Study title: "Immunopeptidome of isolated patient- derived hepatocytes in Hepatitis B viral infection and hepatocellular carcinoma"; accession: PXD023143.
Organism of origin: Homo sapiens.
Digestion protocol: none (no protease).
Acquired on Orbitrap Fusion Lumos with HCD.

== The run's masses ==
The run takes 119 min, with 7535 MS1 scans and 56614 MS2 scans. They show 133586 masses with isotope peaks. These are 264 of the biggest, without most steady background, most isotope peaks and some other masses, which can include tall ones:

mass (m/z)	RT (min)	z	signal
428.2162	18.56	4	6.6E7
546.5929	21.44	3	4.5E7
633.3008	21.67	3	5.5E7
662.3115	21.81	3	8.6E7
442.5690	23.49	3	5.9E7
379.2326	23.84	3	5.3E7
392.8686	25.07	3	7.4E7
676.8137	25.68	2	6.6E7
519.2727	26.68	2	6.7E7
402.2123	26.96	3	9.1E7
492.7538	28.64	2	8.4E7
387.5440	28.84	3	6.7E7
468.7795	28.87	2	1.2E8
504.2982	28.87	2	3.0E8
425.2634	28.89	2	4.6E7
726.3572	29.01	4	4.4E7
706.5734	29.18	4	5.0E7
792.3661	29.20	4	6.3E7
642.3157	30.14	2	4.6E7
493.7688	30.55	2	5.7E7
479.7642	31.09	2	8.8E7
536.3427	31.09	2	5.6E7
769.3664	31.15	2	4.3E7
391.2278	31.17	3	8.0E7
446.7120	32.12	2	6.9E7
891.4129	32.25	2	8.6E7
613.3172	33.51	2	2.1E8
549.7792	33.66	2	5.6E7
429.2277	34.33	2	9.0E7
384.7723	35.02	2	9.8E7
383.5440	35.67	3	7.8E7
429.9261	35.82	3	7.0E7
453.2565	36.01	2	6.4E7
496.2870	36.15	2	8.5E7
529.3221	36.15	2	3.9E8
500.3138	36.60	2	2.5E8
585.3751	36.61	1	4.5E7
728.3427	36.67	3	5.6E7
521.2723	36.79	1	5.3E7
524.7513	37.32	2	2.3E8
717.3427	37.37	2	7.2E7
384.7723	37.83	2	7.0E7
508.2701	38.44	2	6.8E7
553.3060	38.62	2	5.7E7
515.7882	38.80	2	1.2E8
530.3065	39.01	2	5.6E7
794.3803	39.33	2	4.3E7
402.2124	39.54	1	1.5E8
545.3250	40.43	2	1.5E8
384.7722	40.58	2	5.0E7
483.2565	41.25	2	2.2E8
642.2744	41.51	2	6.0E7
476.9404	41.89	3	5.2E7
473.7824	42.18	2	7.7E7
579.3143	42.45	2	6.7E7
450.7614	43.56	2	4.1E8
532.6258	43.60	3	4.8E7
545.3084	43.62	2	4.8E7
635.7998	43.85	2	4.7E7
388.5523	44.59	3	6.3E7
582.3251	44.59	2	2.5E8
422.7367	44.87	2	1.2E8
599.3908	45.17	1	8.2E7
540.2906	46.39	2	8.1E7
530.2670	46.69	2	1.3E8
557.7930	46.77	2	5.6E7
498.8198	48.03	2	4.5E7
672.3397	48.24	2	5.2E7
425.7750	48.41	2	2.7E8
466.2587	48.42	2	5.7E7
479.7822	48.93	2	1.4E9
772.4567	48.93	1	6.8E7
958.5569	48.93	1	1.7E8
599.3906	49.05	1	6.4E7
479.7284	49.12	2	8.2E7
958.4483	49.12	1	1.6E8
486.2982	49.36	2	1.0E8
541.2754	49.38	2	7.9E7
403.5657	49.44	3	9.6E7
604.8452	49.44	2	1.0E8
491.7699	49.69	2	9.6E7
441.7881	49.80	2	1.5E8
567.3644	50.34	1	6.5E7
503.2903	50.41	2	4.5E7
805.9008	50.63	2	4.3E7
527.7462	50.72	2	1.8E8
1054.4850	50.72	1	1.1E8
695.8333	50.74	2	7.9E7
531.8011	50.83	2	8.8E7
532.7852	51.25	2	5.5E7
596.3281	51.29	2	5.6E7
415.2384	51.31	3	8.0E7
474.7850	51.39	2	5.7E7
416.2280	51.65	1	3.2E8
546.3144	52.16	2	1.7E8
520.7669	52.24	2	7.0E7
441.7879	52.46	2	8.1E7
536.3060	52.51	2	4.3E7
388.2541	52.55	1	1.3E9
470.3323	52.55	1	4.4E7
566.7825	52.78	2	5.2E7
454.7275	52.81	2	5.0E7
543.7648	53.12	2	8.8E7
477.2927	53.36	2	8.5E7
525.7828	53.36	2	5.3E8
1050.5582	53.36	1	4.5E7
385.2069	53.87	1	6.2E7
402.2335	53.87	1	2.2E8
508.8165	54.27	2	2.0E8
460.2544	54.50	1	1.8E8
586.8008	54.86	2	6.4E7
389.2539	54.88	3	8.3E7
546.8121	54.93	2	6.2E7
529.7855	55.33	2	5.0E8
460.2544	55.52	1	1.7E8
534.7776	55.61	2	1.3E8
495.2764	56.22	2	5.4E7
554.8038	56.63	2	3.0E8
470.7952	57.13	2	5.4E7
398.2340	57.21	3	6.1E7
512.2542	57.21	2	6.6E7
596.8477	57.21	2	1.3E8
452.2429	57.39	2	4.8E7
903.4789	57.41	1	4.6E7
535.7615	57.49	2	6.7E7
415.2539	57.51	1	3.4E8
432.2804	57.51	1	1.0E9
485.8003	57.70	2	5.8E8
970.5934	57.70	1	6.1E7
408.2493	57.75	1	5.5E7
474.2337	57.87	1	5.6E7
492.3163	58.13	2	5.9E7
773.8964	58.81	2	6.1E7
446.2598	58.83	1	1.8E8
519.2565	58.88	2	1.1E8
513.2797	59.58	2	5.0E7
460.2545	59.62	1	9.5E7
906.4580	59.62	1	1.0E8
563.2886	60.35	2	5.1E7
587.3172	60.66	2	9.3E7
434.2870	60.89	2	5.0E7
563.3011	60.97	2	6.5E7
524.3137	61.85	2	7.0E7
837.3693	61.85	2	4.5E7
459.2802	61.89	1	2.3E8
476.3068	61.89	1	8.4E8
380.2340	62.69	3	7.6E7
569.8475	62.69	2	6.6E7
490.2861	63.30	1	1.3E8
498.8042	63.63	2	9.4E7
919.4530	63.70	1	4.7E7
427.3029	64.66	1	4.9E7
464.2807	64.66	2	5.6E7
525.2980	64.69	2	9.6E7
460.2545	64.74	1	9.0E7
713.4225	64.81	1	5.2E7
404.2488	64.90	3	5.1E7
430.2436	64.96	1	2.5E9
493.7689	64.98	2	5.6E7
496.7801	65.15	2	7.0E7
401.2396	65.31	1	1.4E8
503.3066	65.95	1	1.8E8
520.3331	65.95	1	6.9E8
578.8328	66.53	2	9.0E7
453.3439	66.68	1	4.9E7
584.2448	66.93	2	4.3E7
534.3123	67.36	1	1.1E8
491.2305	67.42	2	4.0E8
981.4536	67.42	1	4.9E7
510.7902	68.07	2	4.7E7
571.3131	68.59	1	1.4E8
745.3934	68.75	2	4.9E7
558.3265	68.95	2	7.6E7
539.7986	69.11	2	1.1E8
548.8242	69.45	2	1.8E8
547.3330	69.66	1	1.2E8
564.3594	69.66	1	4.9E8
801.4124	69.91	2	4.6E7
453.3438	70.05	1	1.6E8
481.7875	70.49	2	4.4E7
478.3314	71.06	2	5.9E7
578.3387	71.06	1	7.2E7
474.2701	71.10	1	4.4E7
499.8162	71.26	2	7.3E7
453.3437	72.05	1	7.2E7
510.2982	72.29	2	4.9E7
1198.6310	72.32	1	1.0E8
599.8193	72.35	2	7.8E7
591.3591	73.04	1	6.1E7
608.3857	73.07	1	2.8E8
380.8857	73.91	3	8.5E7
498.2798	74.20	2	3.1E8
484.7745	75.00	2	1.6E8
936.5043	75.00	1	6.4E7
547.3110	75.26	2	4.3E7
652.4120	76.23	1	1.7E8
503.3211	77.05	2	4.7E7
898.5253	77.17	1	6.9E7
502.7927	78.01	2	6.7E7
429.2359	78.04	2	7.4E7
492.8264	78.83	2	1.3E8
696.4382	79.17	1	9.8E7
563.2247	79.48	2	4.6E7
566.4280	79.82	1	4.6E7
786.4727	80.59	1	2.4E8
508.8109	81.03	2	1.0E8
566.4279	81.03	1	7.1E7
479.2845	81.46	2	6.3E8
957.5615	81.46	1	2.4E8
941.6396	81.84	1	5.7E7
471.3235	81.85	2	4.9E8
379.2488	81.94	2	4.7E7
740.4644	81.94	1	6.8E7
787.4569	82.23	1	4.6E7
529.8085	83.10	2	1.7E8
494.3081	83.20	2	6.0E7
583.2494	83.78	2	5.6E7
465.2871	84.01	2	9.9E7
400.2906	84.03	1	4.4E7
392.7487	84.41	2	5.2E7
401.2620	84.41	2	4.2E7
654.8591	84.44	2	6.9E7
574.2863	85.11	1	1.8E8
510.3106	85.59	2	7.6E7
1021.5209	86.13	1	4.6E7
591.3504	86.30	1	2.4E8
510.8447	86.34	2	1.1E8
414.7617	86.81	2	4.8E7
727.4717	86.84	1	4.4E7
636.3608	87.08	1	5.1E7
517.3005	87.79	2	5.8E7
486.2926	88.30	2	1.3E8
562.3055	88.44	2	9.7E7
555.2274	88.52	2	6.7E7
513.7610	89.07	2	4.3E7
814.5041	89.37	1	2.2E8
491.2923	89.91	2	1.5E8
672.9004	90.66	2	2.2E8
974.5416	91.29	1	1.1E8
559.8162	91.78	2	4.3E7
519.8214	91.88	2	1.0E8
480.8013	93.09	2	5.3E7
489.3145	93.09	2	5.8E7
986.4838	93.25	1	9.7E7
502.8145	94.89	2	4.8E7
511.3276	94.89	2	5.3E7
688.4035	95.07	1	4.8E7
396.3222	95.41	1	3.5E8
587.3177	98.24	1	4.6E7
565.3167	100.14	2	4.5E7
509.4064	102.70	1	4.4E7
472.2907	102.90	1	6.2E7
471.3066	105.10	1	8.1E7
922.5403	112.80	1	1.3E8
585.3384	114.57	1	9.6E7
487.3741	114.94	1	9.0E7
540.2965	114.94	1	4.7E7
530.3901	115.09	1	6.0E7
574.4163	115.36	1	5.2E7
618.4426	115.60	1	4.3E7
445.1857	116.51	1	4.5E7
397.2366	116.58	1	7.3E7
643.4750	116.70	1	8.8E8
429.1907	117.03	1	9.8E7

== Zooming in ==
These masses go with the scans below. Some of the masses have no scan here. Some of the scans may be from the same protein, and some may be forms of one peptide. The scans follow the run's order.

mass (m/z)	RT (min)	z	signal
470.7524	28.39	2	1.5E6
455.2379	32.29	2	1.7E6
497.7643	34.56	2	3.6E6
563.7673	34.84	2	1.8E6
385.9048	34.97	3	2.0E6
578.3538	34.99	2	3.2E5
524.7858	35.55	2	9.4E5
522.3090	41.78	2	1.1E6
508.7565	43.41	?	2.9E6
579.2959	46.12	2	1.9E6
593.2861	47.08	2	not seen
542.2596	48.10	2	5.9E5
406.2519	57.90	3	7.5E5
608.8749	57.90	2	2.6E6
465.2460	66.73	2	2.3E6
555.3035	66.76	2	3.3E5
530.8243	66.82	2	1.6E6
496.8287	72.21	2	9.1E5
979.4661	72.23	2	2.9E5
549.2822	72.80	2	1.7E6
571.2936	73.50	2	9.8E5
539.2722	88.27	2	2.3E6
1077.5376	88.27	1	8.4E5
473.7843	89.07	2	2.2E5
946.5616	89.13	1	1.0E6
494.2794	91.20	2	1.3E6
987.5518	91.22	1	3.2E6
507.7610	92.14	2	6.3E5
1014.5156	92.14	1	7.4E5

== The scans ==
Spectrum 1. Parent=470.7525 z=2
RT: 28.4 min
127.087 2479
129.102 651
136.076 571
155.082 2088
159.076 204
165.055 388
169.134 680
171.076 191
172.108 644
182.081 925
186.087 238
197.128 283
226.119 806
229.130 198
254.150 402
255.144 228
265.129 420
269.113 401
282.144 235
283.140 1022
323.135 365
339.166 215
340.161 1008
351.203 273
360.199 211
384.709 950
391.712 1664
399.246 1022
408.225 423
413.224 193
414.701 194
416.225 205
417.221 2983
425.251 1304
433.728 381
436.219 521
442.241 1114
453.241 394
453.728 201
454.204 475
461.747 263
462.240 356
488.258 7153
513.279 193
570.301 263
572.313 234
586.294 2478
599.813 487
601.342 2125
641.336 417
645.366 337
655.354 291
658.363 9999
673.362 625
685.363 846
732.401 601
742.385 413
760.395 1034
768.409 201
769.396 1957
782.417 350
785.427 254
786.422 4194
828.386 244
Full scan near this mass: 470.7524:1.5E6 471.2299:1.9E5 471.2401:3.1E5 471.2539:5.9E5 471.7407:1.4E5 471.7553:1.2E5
Candidate: GPQGIAGQRG
Conf.: fairly confident, 90%
Could also be: GPQGLAGQRG (doubtful, 10%)
The sequence fits with Ile and with Leu.
Source protein: Collagen alpha-1(I) chain (COL1A1, P02452) (or a close relative)
Annotated peaks for the leading candidate: 658.363 y7, 488.258 y5, 786.422 y8, 417.221 y4, 127.087 a2, 601.342 y6, 155.082 b2, 769.396 y8-NH3, 425.251 a5, 442.241 y9 2+, 283.140 b3, 340.161 b4, 226.119 internal PQ, 436.219 b5-NH3, 265.129 b3-H2O, 641.336 y7-NH3, 453.241 b5, 433.728 y9-NH3 2+, 323.135 b4-NH3, 462.240 p-NH3 2+, 461.747 p-H2O 2+, 186.087 internal QG, 255.144 a3, 360.199 y3, 413.224 internal AGQR
Likely also present: ITRGGSTSY, 2+, precursor 471.24. Ions: 182.081 y1, 269.113 y2, 572.313 b6, 673.362 b7, 760.395 b8, 828.386 y8

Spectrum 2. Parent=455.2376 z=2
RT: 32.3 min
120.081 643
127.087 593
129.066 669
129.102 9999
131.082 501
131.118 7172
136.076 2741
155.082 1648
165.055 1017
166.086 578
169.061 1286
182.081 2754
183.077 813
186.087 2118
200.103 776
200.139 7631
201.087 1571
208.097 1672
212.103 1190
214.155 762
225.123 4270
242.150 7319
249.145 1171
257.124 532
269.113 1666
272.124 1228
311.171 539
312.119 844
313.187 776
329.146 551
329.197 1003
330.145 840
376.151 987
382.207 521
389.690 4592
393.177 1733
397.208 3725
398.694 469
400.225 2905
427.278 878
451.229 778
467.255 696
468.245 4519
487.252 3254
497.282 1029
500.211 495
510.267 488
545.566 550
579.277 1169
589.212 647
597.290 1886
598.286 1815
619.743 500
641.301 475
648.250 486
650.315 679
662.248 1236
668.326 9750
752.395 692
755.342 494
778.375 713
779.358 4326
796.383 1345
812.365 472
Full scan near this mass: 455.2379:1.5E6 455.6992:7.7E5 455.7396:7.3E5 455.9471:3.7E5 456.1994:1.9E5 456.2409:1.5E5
Candidate: LQAEAKSY
Conf.: confident, 99%
Source protein: Apolipoprotein A-II (APOA2, P02652)
Annotated peaks: 668.326 y6, 200.139 internal AK, 242.150 b2, 389.690 y7-H2O 2+, 468.245 y4, 779.358 y7-NH3, 225.123 b2-NH3, 397.208 y3, 182.081 y1, 136.076 imm(Y), 597.290 y5, 269.113 y2, 201.087 internal AE, 796.383 y7, 272.124 internal AEA, 579.277 y5-H2O, 183.077 internal AE-H2O, 313.187 b3, 200.103 internal QA, 214.155 a2, 778.375 y7-H2O, 650.315 y6-H2O, 329.146 internal QAE, 398.694 y7 2+

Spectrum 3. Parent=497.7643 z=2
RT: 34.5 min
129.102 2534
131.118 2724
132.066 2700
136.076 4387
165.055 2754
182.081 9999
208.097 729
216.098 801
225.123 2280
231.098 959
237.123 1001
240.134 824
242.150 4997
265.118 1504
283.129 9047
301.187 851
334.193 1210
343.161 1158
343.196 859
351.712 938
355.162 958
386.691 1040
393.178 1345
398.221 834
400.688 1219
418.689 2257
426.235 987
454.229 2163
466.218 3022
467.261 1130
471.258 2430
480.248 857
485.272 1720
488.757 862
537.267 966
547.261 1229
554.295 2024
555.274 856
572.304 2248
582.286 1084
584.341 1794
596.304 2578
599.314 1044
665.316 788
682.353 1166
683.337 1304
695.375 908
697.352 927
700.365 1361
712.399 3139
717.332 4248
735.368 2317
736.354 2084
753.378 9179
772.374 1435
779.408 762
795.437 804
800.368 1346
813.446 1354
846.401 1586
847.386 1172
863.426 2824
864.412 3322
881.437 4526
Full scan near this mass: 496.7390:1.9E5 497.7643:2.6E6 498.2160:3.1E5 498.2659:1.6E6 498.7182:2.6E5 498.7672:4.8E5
Candidate: IQKDVQTY
Conf.: confident, 99%
Source protein: Arsenite methyltransferase (AS3MT, Q9HBK9)
Annotated peaks: 182.081 y1, 753.378 y6, 283.129 y2, 242.150 b2, 881.437 y7, 136.076 imm(Y), 864.412 y7-NH3, 712.399 b6, 863.426 y7-H2O, 471.258 internal QKDV, 735.368 y6-H2O, 225.123 b2-NH3, 736.354 y6-NH3, 584.341 b5, 485.272 b4, 265.118 y2-H2O, 813.446 b7, 393.178 y3-H2O, 343.161 internal DVQ, 467.261 b4-H2O, 695.375 b6-NH3, 488.757 p-H2O 2+, 343.196 internal KDV, 398.221 b7-H2O 2+, 795.437 b7-H2O

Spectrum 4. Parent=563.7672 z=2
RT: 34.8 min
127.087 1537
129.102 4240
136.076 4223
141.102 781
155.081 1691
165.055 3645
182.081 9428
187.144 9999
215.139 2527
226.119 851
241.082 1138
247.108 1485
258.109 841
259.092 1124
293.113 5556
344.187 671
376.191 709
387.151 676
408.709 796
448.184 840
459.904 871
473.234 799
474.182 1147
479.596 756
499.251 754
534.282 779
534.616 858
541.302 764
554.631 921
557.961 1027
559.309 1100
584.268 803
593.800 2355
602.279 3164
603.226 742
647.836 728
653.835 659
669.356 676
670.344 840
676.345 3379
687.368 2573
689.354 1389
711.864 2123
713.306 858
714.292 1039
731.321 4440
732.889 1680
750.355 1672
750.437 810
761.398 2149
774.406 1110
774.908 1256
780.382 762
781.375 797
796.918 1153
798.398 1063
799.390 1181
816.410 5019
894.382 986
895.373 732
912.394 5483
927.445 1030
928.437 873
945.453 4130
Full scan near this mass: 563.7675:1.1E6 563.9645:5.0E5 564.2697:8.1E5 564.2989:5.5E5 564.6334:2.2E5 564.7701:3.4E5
Candidate: TLKSEQEEY
Conf.: confident, 99%
Source protein: Unconventional myosin-Ic (MYO1C, O00159)
Annotated peaks: 187.144 a2, 182.081 y1, 293.113 y2-H2O, 912.394 y7, 816.410 b7, 136.076 imm(Y), 945.453 b8, 687.368 b6, 215.139 b2, 799.390 b7-NH3, 474.182 internal SEQE, 241.082 internal EE-H2O, 259.092 internal EE, 559.309 b5, 798.398 b7-H2O, 927.445 b8-H2O, 894.382 y7-H2O, 258.109 internal EQ, 448.184 y7-NH3 2+, 670.344 b6-NH3, 473.234 b8 2+, 408.709 b7 2+, 541.302 b5-H2O, 895.373 y7-NH3, 387.151 internal EQE, 669.356 b6-H2O, 344.187 b6 2+

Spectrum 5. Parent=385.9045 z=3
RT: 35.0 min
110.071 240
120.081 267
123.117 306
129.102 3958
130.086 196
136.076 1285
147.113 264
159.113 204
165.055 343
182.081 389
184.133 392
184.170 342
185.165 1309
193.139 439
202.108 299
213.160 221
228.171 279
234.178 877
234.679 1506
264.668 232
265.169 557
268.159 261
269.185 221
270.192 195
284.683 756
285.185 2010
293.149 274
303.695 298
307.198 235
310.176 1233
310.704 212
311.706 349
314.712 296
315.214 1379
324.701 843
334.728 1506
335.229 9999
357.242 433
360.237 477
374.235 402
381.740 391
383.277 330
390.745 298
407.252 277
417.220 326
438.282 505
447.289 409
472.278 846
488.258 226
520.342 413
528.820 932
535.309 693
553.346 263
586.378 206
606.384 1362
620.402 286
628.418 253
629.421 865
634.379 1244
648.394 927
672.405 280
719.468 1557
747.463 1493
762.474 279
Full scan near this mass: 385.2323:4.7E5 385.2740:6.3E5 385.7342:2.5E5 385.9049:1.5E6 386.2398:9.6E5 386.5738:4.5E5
Candidate: VLIRHQVKY
Conf.: confident, 99%
Source protein: Unconventional myosin-Ic (MYO1C, O00159)
Annotated peaks: 719.468 a6, 747.463 b6, 185.165 a2, 136.076 imm(Y), 310.176 y2, 528.820 y8 2+, 472.278 y7 2+, 374.235 b6 2+, 182.081 y1, 293.149 y2-NH3, 110.071 imm(H), 213.160 b2

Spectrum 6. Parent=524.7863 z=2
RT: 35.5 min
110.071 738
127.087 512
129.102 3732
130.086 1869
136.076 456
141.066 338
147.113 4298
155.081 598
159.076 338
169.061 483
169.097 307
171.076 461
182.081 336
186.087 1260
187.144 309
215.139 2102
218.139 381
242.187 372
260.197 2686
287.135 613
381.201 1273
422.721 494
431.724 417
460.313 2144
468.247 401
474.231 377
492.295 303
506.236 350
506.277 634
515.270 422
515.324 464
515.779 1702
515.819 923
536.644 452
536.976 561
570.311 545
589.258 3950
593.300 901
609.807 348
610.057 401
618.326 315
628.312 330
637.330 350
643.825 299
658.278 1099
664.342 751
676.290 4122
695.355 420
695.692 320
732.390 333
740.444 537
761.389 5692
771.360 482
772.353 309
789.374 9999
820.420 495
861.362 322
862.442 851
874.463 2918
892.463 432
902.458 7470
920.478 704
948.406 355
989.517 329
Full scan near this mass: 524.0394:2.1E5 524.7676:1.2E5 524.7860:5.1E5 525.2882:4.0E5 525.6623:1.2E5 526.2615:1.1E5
Candidate: RTSEDSLLK
Conf.: confident, 99%
Source protein: Multimerin-1 (MMRN1, Q13201)
Annotated peaks: 789.374 b7, 902.458 b8, 147.113 y1, 676.290 b6, 589.258 b5, 129.102 y1-H2O, 874.463 a8, 260.197 y2, 460.313 y4, 130.086 y1-NH3, 515.779 p-H2O 2+, 658.278 b6-H2O, 771.360 b7-H2O, 892.463 y8, 474.231 b4, 242.187 y2-H2O, 772.353 b7-NH3

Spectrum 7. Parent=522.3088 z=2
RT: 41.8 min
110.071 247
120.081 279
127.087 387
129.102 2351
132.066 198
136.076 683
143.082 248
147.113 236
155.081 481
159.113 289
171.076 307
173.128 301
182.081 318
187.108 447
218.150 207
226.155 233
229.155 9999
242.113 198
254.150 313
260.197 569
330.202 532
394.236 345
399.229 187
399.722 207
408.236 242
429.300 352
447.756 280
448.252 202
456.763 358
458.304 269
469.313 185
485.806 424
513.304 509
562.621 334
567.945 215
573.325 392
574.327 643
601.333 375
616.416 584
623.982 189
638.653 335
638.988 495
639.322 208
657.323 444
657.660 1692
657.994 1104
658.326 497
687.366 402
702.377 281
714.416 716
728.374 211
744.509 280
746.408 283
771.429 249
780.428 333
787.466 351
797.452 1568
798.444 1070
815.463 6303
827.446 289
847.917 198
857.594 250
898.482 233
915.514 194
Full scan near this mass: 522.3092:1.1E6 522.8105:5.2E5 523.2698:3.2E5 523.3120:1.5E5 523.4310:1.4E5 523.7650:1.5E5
Candidate: KSKEQLTPL
Conf.: confident, 99%
Source protein: Apolipoprotein A-II (APOA2, P02652)
Annotated peaks: 229.155 y2, 815.463 b7, 797.452 b7-H2O, 798.444 b7-NH3, 714.416 b6, 330.202 y3, 513.304 p-H2O 2+, 601.333 b5, 456.763 b8 2+, 787.466 a7, 447.756 b8-H2O 2+, 408.236 b7 2+, 898.482 y8-NH3, 399.722 b7-NH3 2+, 448.252 b8-NH3 2+, 915.514 y8, 399.229 b7-H2O 2+

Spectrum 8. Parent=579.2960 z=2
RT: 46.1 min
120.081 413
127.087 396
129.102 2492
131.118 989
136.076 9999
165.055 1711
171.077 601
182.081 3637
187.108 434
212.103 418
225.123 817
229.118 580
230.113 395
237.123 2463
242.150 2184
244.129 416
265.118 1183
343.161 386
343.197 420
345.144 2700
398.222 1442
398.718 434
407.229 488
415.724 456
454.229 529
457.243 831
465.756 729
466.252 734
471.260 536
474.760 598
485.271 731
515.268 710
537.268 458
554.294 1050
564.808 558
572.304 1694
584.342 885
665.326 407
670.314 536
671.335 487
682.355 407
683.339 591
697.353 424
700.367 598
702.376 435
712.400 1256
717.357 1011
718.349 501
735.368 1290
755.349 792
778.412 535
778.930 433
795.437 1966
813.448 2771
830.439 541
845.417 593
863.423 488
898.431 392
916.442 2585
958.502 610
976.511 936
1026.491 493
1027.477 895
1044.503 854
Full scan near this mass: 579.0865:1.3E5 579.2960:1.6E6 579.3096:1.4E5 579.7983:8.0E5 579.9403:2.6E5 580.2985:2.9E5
Against scan 3, this peptide measures about 163.06 Da heavier. The peaks in common include that scan's b2, b4, b5, b6, b7 and y1. Moved by the same mass: that scan's y6 to 916.442 (y7 here), y7 to 1044.503 (y8 here).
Candidate: IQKDVQTYY
Conf.: confident, 99%
Source protein: Arsenite methyltransferase (AS3MT, Q9HBK9)
Annotated peaks: 136.076 imm(Y), 182.081 y1, 813.448 b7, 345.144 y2, 916.442 y7, 237.123 internal TY-CO, 242.150 b2, 795.437 b7-H2O, 398.222 b7-H2O 2+, 712.400 b6, 265.118 internal TY, 976.511 b8, 1027.477 y8-NH3, 584.342 b5, 1044.503 y8, 225.123 b2-NH3, 485.271 b4, 958.502 b8-H2O, 471.260 internal QKDV, 1026.491 y8-H2O, 407.229 b7 2+, 398.718 b7-NH3 2+, 343.197 internal KDV, 212.103 internal QT-H2O, 244.129 internal KD, 230.113 internal QT, 898.431 y7-H2O, 343.161 internal DVQ

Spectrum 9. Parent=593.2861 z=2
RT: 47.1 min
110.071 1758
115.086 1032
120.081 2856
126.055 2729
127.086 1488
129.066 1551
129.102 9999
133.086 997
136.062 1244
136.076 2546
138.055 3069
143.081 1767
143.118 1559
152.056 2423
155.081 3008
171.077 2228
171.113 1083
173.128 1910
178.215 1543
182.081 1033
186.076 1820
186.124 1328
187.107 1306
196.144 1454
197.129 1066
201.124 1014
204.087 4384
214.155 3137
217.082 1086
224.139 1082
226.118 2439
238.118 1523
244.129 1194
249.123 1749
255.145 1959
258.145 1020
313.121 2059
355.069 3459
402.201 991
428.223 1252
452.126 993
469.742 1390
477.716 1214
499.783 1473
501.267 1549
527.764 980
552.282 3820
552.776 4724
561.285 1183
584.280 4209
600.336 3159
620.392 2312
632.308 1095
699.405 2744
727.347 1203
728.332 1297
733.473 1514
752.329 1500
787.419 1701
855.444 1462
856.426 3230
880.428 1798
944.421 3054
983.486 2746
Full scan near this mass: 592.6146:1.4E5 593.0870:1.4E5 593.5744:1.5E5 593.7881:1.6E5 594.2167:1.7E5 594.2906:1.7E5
Candidate: QIKDMEKM(+15.99)F
Conf.: fairly confident, 90%
Source protein: EF-hand domain-containing protein D2 (EFHD2, Q96C19)
Annotated peaks: 584.280 p-H2O 2+, 856.426 b7-NH3, 214.155 a2, 944.421 y7, 120.081 imm(F), 313.121 y2, 880.428 y7-CH4SO, 249.123 y2-CH4SO, 752.329 y6-CH4SO, 855.444 b7-H2O, 728.332 b6-NH3, 428.223 b7-H2O 2+, 727.347 b6-H2O, 561.285 p-CH4SO 2+, 224.139 b2-H2O

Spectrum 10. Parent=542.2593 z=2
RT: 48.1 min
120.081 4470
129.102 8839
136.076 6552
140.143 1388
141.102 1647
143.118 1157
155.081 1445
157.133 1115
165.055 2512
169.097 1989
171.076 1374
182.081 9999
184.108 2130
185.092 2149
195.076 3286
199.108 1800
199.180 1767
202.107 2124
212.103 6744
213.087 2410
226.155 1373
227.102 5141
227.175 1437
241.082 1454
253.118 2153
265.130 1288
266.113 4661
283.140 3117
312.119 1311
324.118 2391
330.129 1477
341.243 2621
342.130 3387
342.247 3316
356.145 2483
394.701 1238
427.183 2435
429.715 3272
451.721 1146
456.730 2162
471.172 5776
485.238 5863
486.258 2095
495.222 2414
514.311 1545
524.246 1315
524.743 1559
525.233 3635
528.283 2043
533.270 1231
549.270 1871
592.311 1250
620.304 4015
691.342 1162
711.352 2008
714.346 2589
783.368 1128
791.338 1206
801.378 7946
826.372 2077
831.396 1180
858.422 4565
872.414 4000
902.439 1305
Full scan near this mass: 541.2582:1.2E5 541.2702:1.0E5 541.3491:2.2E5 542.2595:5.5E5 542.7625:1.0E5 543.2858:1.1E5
Candidate: NPASGEKFAY
Conf.: confident, 99%
Source protein: Lanosterol 14-alpha demethylase (CYP51A1, Q16850)
Annotated peaks: 182.081 y1, 801.378 y7, 212.103 b2, 136.076 imm(Y), 485.238 y9 2+, 266.113 b3-NH3, 120.081 imm(F), 872.414 y8, 195.076 b2-NH3, 283.140 b3, 714.346 y6, 253.118 y2, 184.108 a2, 528.283 y4, 169.097 internal PA, 141.102 internal PA-CO, 902.439 b9, 265.130 b3-H2O, 831.396 b8, 451.721 b9 2+, 783.368 y7-H2O

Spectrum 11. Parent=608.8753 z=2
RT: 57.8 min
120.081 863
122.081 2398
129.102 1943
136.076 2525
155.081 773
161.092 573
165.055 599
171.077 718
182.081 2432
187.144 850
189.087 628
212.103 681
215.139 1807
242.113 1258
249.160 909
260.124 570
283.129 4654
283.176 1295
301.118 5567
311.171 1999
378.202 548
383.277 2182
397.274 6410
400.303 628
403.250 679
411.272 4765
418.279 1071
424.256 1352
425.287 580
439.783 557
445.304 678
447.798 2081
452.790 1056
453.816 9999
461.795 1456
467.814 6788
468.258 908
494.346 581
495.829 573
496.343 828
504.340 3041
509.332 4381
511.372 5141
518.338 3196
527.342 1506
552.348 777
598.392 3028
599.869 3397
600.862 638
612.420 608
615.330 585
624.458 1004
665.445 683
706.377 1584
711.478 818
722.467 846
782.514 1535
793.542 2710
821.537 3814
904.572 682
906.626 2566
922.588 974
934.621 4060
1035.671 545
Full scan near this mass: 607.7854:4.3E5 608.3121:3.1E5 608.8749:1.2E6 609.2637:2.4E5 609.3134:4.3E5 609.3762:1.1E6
Candidate: RLLKPGGVLTY
Conf.: confident, 99%
Source protein: Guanidinoacetate N-methyltransferase (GAMT, Q14353)
Annotated peaks: 467.814 b9 2+, 511.372 b4, 411.272 b8 2+, 283.129 y2, 509.332 b10-H2O 2+, 934.621 b9, 821.537 b8, 599.869 p-H2O 2+, 518.338 b10 2+, 793.542 a8, 906.626 a9, 136.076 imm(Y), 182.081 y1, 383.277 b3, 311.171 internal PGGV, 215.139 internal LT, 706.377 y7, 424.256 internal PGGVL, 283.176 internal KPG, 187.144 internal LT-CO, 722.467 b7, 155.081 internal PG, 665.445 b6, 212.103 internal PGG, 494.346 b4-NH3, 378.202 y3-H2O, 1035.671 b10

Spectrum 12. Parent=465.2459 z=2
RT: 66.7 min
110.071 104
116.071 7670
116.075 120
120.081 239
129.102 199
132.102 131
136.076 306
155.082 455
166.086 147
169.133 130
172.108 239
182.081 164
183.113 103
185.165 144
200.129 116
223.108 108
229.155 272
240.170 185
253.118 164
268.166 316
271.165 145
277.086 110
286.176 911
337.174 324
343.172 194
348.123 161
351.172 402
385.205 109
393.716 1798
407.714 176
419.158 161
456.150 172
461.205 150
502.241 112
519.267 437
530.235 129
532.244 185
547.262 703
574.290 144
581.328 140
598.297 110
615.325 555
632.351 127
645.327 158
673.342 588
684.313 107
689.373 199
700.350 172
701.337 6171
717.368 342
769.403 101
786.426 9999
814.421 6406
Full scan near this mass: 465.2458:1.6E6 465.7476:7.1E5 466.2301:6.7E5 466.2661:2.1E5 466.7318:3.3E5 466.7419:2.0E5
Candidate: GERGFPGLP
Conf.: fairly confident, 95%
Source protein: Collagen alpha-1(I) chain (COL1A1, P02452) (or a close relative)
Annotated peaks: 786.426 a8, 116.071 y1, 814.421 b8, 701.337 b7, 286.176 y3, 547.262 b5, 673.342 a7, 155.082 internal PG, 519.267 a5, 351.172 b7 2+, 268.166 y3-H2O, 229.155 y2, 120.081 imm(F), 343.172 b3, 407.714 b8 2+, 530.235 b5-NH3, 684.313 b7-NH3

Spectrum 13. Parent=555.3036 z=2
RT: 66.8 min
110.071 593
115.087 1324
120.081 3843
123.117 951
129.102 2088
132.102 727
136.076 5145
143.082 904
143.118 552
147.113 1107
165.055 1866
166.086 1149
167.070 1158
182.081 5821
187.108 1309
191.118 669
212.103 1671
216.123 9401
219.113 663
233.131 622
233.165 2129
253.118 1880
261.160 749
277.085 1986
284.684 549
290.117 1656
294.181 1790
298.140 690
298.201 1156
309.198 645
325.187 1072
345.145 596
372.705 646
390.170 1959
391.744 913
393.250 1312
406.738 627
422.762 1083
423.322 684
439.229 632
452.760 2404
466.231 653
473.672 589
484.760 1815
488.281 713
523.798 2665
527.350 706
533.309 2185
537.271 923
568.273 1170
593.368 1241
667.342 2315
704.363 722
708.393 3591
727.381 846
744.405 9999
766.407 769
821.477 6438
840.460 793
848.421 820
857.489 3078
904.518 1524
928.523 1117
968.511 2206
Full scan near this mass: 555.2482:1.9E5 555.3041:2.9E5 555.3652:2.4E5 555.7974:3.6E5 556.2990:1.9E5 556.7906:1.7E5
Candidate: KQYLPNIAY
Conf.: confident, 99%
Source protein: SET domain-containing protein 9 (SETD9, Q8NE22)
Annotated peaks: 744.405 b6, 182.081 y1, 136.076 imm(Y), 857.489 b7, 533.309 b4, 253.118 y2, 928.523 b8, 325.187 internal LPN, 727.381 b6-NH3, 840.460 b7-NH3, 372.705 b6 2+
Likely also present: AAM(+15.99)LDTVVFK, 2+, precursor 555.80. Ions: 143.082 b2, 147.113 y1, 290.117 b3, 294.181 y2, 393.250 y3, 593.368 y5, 708.393 y6, 821.477 y7, 968.511 y8

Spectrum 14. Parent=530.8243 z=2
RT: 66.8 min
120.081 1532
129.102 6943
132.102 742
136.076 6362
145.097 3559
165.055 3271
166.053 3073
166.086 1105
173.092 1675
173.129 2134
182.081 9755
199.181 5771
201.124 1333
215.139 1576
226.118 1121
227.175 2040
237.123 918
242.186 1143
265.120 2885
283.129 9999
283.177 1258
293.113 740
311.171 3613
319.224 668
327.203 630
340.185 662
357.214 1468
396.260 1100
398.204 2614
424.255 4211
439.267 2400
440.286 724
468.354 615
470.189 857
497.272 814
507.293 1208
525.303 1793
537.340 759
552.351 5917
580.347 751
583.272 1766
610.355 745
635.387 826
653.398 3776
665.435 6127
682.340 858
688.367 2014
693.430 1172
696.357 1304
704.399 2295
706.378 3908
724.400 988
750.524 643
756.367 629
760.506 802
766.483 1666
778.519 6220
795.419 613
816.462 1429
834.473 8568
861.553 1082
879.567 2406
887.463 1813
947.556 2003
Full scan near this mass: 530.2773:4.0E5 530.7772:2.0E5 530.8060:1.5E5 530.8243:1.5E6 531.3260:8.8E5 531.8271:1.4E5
Against scan 11, this peptide measures about 156.10 Da lighter. The peaks in common include that scan's y1, y2 and y7. Moved by the same mass, divided by the ion's charge: scan 11's b3 to 227.175 (b2 here), b8 to 665.435 (b7 here), b9 to 778.519 (b8 here), b10 to 879.567 (b9 here), b10 2+ to 440.286 (b9 2+ here).
Candidate: LLKPGGVLTY
Conf.: confident, 99%
Source protein: Guanidinoacetate N-methyltransferase (GAMT, Q14353)
Annotated peaks: 283.129 y2, 182.081 y1, 834.473 y8, 136.076 imm(Y), 778.519 b8, 665.435 b7, 199.181 a2, 424.255 internal PGGVL, 706.378 y7, 311.171 internal PGGV, 265.120 y2-H2O, 879.567 b9, 227.175 b2, 688.367 y7-H2O, 947.556 y9, 525.303 internal PGGVLT, 215.139 internal LT, 816.462 y8-H2O, 283.177 internal KPG, 242.186 internal LK, 396.260 internal LKPG, 861.553 b9-H2O, 760.506 b8-H2O, 440.286 b9 2+, 750.524 a8, 327.203 internal GGVL

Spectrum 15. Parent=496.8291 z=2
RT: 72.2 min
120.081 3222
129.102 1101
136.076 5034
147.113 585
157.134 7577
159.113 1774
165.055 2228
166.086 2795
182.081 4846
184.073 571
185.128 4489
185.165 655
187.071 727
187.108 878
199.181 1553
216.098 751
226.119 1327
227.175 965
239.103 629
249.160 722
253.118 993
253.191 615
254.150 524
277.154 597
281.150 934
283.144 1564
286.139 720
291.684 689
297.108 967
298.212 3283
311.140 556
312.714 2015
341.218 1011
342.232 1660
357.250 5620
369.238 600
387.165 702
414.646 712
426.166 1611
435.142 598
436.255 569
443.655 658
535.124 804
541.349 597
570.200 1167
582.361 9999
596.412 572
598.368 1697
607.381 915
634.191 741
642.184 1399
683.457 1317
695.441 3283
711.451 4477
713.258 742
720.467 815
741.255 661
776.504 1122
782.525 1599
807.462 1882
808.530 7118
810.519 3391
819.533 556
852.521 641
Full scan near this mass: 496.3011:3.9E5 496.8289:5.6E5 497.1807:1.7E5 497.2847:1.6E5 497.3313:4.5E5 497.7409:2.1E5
Candidate: LALLLHLSL
Conf.: doubtful, 15%
Could also be: ALLILLIHS (doubtful, 10%)
Another sequence also explains some of the peaks.
Source protein: Inactive heparanase-2 (HPSE2, Q8WWQ2), if the peptide is right
Annotated peaks for the leading candidate: 582.361 y5, 157.134 a2, 808.530 y7, 185.128 b2, 298.212 b3, 695.441 y6, 291.684 y5 2+
Likely also present: SQIRLIVY, 2+, precursor 496.30. Ions: 182.081 y1, 216.098 b2, 281.150 y2, 598.368 b5, 711.451 b6, 776.504 y6, 810.519 b7

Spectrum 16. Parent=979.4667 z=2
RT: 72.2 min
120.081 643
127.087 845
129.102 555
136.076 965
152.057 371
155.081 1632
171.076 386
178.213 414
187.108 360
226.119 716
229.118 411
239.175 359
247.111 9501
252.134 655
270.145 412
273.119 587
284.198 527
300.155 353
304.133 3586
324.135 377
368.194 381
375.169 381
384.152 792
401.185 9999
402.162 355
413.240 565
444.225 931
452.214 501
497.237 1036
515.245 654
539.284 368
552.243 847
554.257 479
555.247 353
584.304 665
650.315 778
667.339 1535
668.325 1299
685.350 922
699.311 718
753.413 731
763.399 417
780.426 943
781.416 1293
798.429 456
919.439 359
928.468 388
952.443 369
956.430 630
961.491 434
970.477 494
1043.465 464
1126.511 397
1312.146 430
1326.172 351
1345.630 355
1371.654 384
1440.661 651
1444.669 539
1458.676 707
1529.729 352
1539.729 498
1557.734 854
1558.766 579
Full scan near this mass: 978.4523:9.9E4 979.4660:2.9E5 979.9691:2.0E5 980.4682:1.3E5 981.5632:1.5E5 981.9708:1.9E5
Candidate: LSYGYDEKSTGGISVPGPM
Conf.: fairly confident, 90%
Source protein: Collagen alpha-1(I) chain (COL1A1, P02452)
Annotated peaks: 401.185 y4, 247.111 y2, 304.133 y3, 155.081 internal PG, 136.076 imm(Y), 1557.734 b15, 127.087 internal PG-CO, 384.152 internal YGY, 699.311 b6, 1458.676 b14, 252.134 internal PGP, 1440.661 b14-H2O, 956.430 b8, 1539.729 b15-H2O, 970.477 p-H2O 2+, 1043.465 b9, 1126.511 b10-H2O, 1371.654 b13, 187.108 internal SV

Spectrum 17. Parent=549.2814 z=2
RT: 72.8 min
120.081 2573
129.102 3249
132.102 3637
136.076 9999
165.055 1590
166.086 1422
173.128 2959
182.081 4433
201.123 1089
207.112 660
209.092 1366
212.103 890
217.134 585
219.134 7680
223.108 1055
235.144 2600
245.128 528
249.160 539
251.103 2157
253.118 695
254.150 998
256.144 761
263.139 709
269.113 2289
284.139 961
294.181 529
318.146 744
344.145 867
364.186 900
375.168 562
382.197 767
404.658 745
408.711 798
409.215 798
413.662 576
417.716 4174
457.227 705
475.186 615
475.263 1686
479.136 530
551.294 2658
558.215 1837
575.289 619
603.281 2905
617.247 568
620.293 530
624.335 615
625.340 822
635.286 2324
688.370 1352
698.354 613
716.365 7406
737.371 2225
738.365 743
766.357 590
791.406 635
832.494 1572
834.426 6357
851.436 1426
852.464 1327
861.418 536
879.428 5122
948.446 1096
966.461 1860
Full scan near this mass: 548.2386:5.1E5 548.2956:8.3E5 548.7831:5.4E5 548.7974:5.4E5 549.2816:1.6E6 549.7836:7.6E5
Candidate: KMDEVLYSI
Conf.: confident, 99%
Source protein: Thioredoxin-like protein 4A (TXNL4A, P83876)
Annotated peaks: 136.076 imm(Y), 219.134 y2, 716.365 b6, 879.428 b7, 132.102 y1, 603.281 b5, 966.461 b8, 851.436 a7, 688.370 a6, 948.446 b8-H2O, 201.123 y2-H2O, 364.186 y3-H2O, 344.145 internal DEV, 382.197 y3, 457.227 internal DEVL, 575.289 a5, 475.186 internal MDEV, 698.354 b6-H2O, 375.168 b3, 861.418 b7-H2O

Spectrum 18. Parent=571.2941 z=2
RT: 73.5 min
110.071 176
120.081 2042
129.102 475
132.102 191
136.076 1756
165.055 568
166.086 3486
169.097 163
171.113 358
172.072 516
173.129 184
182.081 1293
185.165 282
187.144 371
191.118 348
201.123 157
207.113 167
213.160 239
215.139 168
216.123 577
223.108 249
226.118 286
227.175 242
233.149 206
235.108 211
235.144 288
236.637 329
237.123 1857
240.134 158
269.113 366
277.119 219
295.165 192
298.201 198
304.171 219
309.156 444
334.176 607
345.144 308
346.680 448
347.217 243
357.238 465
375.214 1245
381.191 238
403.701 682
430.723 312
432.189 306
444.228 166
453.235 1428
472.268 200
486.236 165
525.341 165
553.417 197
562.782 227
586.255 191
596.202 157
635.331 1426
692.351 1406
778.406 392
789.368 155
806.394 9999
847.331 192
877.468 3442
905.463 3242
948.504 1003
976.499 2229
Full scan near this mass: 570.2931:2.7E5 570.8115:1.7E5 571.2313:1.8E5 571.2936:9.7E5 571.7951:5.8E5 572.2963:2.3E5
Candidate: RAFPYGNVAF
Conf.: confident, 99%
Source protein: Pre-mRNA 3'-end-processing factor FIP1 (FIP1L1, Q6UN15)
Annotated peaks: 806.394 b7, 166.086 y1, 877.468 a8, 905.463 b8, 976.499 b9, 120.081 imm(F), 237.123 y2, 136.076 imm(Y), 453.235 b8 2+, 635.331 b5, 692.351 b6, 375.214 b3, 948.504 a9, 403.701 b7 2+, 172.072 internal GN, 346.680 b6 2+, 171.113 internal VA, 432.189 internal PYGN, 347.217 a3, 562.782 p-NH3 2+, 472.268 b4, 444.228 b8-H2O 2+, 789.368 b7-NH3

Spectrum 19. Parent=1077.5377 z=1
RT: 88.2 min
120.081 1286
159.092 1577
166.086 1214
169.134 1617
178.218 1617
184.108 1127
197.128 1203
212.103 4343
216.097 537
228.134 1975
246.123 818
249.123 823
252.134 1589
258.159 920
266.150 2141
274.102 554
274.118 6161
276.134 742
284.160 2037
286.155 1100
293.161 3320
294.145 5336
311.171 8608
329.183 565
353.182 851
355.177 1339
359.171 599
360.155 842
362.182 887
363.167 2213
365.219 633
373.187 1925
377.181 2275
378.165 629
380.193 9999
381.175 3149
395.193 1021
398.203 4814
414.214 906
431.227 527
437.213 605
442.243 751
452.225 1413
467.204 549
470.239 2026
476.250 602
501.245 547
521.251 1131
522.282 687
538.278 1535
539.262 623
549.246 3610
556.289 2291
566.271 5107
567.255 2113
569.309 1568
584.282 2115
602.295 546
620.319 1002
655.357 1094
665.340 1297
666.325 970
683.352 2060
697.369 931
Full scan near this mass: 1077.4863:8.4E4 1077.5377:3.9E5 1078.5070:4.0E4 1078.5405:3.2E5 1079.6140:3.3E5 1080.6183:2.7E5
Candidate: NPVSWVQTF
Conf.: confident, 99%
Source protein: Protein diaphanous homolog 1 (DIAPH1, O60610)
Annotated peaks: 380.193 b4-H2O, 311.171 b3, 274.118 internal SW, 566.271 b5-H2O, 398.203 b4, 212.103 b2, 381.175 b4-NH3, 556.289 a5, 377.181 y3-H2O, 266.150 internal PVS-H2O, 584.282 b5, 567.255 b5-NH3, 683.352 b6, 284.160 internal PVS, 470.239 internal PVSW, 228.134 internal VQ, 373.187 internal VSW, 169.134 internal PV-CO, 159.092 imm(W), 569.309 internal PVSWV, 355.177 internal VSW-H2O, 665.340 b6-H2O, 120.081 imm(F), 166.086 y1, 197.128 internal PV, 184.108 a2, 286.155 internal WV, 655.357 a6, 395.193 y3, 666.325 b6-NH3, 697.369 internal PVSWVQ, 258.159 internal WV-CO, 414.214 internal WVQ, 249.123 y2-H2O, 246.123 internal SW-CO, 476.250 y4-H2O, 329.183 internal VQT, 501.245 internal SWVQ

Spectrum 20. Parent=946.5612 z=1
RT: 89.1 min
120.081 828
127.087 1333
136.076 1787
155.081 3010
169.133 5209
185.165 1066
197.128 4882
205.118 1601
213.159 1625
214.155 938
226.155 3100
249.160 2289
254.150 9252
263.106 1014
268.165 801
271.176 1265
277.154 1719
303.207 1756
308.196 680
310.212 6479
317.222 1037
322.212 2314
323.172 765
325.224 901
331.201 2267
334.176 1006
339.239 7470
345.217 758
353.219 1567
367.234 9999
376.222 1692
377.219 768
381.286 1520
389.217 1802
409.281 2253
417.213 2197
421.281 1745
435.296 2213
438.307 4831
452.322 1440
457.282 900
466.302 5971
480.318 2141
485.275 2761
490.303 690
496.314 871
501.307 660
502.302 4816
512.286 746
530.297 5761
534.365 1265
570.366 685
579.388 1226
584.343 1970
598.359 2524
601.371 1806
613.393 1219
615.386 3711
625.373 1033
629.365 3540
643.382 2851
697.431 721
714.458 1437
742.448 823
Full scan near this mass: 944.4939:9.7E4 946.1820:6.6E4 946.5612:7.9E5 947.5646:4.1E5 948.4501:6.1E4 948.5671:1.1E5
Candidate: YIGPVLVSV
Conf.: fairly confident, 90%
Source protein: Unconventional myosin-Ic (MYO1C, O00159)
Annotated peaks: 530.297 b5, 502.302 a5, 615.386 a6, 643.382 b6, 249.160 a2, 136.076 imm(Y), 277.154 b2, 205.118 y2, 714.458 a7, 613.393 y6, 625.373 b6-H2O, 334.176 b3, 742.448 b7, 512.286 b5-H2O

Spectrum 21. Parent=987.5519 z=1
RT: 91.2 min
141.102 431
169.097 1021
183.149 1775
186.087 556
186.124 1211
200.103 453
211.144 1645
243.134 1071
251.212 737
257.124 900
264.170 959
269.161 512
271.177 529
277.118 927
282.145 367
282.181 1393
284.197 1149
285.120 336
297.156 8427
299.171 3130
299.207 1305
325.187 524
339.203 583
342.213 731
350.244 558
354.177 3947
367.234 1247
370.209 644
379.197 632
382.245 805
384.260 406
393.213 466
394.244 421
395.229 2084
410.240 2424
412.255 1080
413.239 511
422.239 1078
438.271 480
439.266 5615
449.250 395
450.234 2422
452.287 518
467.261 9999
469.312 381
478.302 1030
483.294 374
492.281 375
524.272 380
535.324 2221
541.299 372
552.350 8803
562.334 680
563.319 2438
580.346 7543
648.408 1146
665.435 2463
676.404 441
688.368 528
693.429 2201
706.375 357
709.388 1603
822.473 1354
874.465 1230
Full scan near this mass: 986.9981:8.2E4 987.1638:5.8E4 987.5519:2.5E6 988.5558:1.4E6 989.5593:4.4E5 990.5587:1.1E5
Candidate: LPAQGLIEF
Conf.: confident, 99%
Source protein: Transcriptional regulator protein Pur-beta (PURB, Q96QR8) (or a close relative)
Annotated peaks: 467.261 b5, 552.350 a6, 297.156 internal PAQ, 580.346 b6, 439.266 a5, 354.177 internal PAQG, 299.171 internal QGL, 665.435 a7, 563.319 b6-NH3, 410.240 b4, 450.234 b5-NH3, 693.429 b7, 183.149 a2, 211.144 b2, 282.181 b3, 822.473 b8, 874.465 y8, 284.197 internal GLI, 412.255 internal QGLI, 277.118 y2-H2O, 257.124 internal AQG, 382.245 a4, 562.334 b6-H2O, 370.209 internal AQGL, 688.368 y6-H2O, 413.239 internal GLIE, 393.213 b4-NH3, 676.404 b7-NH3, 449.250 b5-H2O, 706.375 y6

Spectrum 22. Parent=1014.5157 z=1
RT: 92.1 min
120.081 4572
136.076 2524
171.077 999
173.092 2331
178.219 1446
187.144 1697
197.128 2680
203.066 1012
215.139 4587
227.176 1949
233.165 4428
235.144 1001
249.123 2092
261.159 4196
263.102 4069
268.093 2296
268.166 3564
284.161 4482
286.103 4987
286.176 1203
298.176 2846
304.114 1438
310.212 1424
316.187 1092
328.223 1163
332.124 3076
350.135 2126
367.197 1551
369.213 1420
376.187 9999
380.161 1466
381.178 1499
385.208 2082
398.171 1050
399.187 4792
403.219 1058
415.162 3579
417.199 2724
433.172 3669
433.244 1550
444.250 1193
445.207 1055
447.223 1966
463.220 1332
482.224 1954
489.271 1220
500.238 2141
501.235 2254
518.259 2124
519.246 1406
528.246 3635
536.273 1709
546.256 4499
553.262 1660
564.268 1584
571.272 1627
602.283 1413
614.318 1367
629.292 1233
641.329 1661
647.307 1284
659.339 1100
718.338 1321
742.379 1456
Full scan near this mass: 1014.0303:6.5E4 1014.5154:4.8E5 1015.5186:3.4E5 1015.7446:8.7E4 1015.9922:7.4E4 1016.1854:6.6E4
Candidate: LFDSTLTAF
Conf.: fairly confident, 85%
Source protein: Protein FAM91A1 (FAM91A1, Q658Y4) (or a close relative)
Annotated peaks: 376.187 b3, 286.103 internal DST-H2O, 120.081 imm(F), 546.256 b5-H2O, 233.165 a2, 261.159 b2, 268.166 internal LTA-H2O, 332.124 internal FDS-H2O, 298.176 internal TLT-H2O, 417.199 internal DSTL, 350.135 internal FDS, 536.273 a5, 564.268 b5, 433.244 y4-H2O, 304.114 internal DST, 463.220 b4, 286.176 internal LTA, 659.339 b6-H2O, 316.187 internal TLT, 403.219 internal STLT, 445.207 b4-H2O

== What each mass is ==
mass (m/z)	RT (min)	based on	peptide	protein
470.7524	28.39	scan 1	GPQGIAGQRG	COL1A1 (or a close relative)
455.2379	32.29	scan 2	LQAEAKSY	APOA2
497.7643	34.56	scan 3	IQKDVQTY	AS3MT
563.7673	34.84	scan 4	TLKSEQEEY	MYO1C
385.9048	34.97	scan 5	VLIRHQVKY	MYO1C
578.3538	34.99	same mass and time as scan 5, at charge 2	VLIRHQVKY	MYO1C
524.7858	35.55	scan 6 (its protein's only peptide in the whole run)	RTSEDSLLK	MMRN1 (rests on one peptide)
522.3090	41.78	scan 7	KSKEQLTPL	APOA2
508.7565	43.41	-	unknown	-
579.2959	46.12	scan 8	IQKDVQTYY	AS3MT
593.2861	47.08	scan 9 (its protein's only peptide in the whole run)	QIKDMEKM(+15.99)F	EFHD2 (rests on one peptide)
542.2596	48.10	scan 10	NPASGEKFAY	CYP51A1
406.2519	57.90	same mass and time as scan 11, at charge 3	RLLKPGGVLTY	GAMT
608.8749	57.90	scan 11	RLLKPGGVLTY	GAMT
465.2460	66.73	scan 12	GERGFPGLP	COL1A1 (or a close relative)
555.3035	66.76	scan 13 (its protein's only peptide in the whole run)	KQYLPNIAY	SETD9 (rests on one peptide)
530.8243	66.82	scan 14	LLKPGGVLTY	GAMT
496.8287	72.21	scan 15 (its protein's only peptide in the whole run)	LALLLHLSL (only a guess)	HPSE2, if the peptide is right (rests on one peptide)
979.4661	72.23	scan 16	LSYGYDEKSTGGISVPGPM	COL1A1
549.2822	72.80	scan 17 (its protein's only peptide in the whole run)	KMDEVLYSI	TXNL4A (rests on one peptide)
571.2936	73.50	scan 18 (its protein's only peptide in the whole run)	RAFPYGNVAF	FIP1L1 (rests on one peptide)
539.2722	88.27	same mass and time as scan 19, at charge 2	NPVSWVQTF	DIAPH1
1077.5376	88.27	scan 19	NPVSWVQTF	DIAPH1
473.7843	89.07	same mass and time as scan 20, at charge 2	YIGPVLVSV	MYO1C
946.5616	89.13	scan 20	YIGPVLVSV	MYO1C
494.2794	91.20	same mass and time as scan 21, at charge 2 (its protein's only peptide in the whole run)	LPAQGLIEF	PURB (or a close relative) (rests on one peptide)
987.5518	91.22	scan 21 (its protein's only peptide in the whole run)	LPAQGLIEF	PURB (or a close relative) (rests on one peptide)
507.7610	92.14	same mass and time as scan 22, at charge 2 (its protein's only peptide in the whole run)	LFDSTLTAF	FAM91A1 (or a close relative) (rests on one peptide)
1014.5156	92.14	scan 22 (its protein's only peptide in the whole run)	LFDSTLTAF	FAM91A1 (or a close relative) (rests on one peptide)

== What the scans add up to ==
- Scans 1, 12 and 16: 3 peptides of Collagen alpha-1(I) chain (COL1A1, P02452). These scans cover residues 163-181, 950-959 and 968-976 of its 1464 residues. 2 of the peptides could also come from a close relative.
- Scans 2 and 7: 2 peptides of Apolipoprotein A-II (APOA2, P02652). These scans cover residues 57-64 and 67-75 of its 100 residues.
- Scans 3 and 8: 2 peptides of Arsenite methyltransferase (AS3MT, Q9HBK9). These scans cover residues 9-17 of its 375 residues.
- Scans 4, 5 and 20: 3 peptides of Unconventional myosin-Ic (MYO1C, O00159). These scans cover residues 79-87, 453-461 and 640-648 of its 1063 residues.
- Scans 11 and 14: 2 peptides of Guanidinoacetate N-methyltransferase (GAMT, Q14353). These scans cover residues 158-168 of its 236 residues.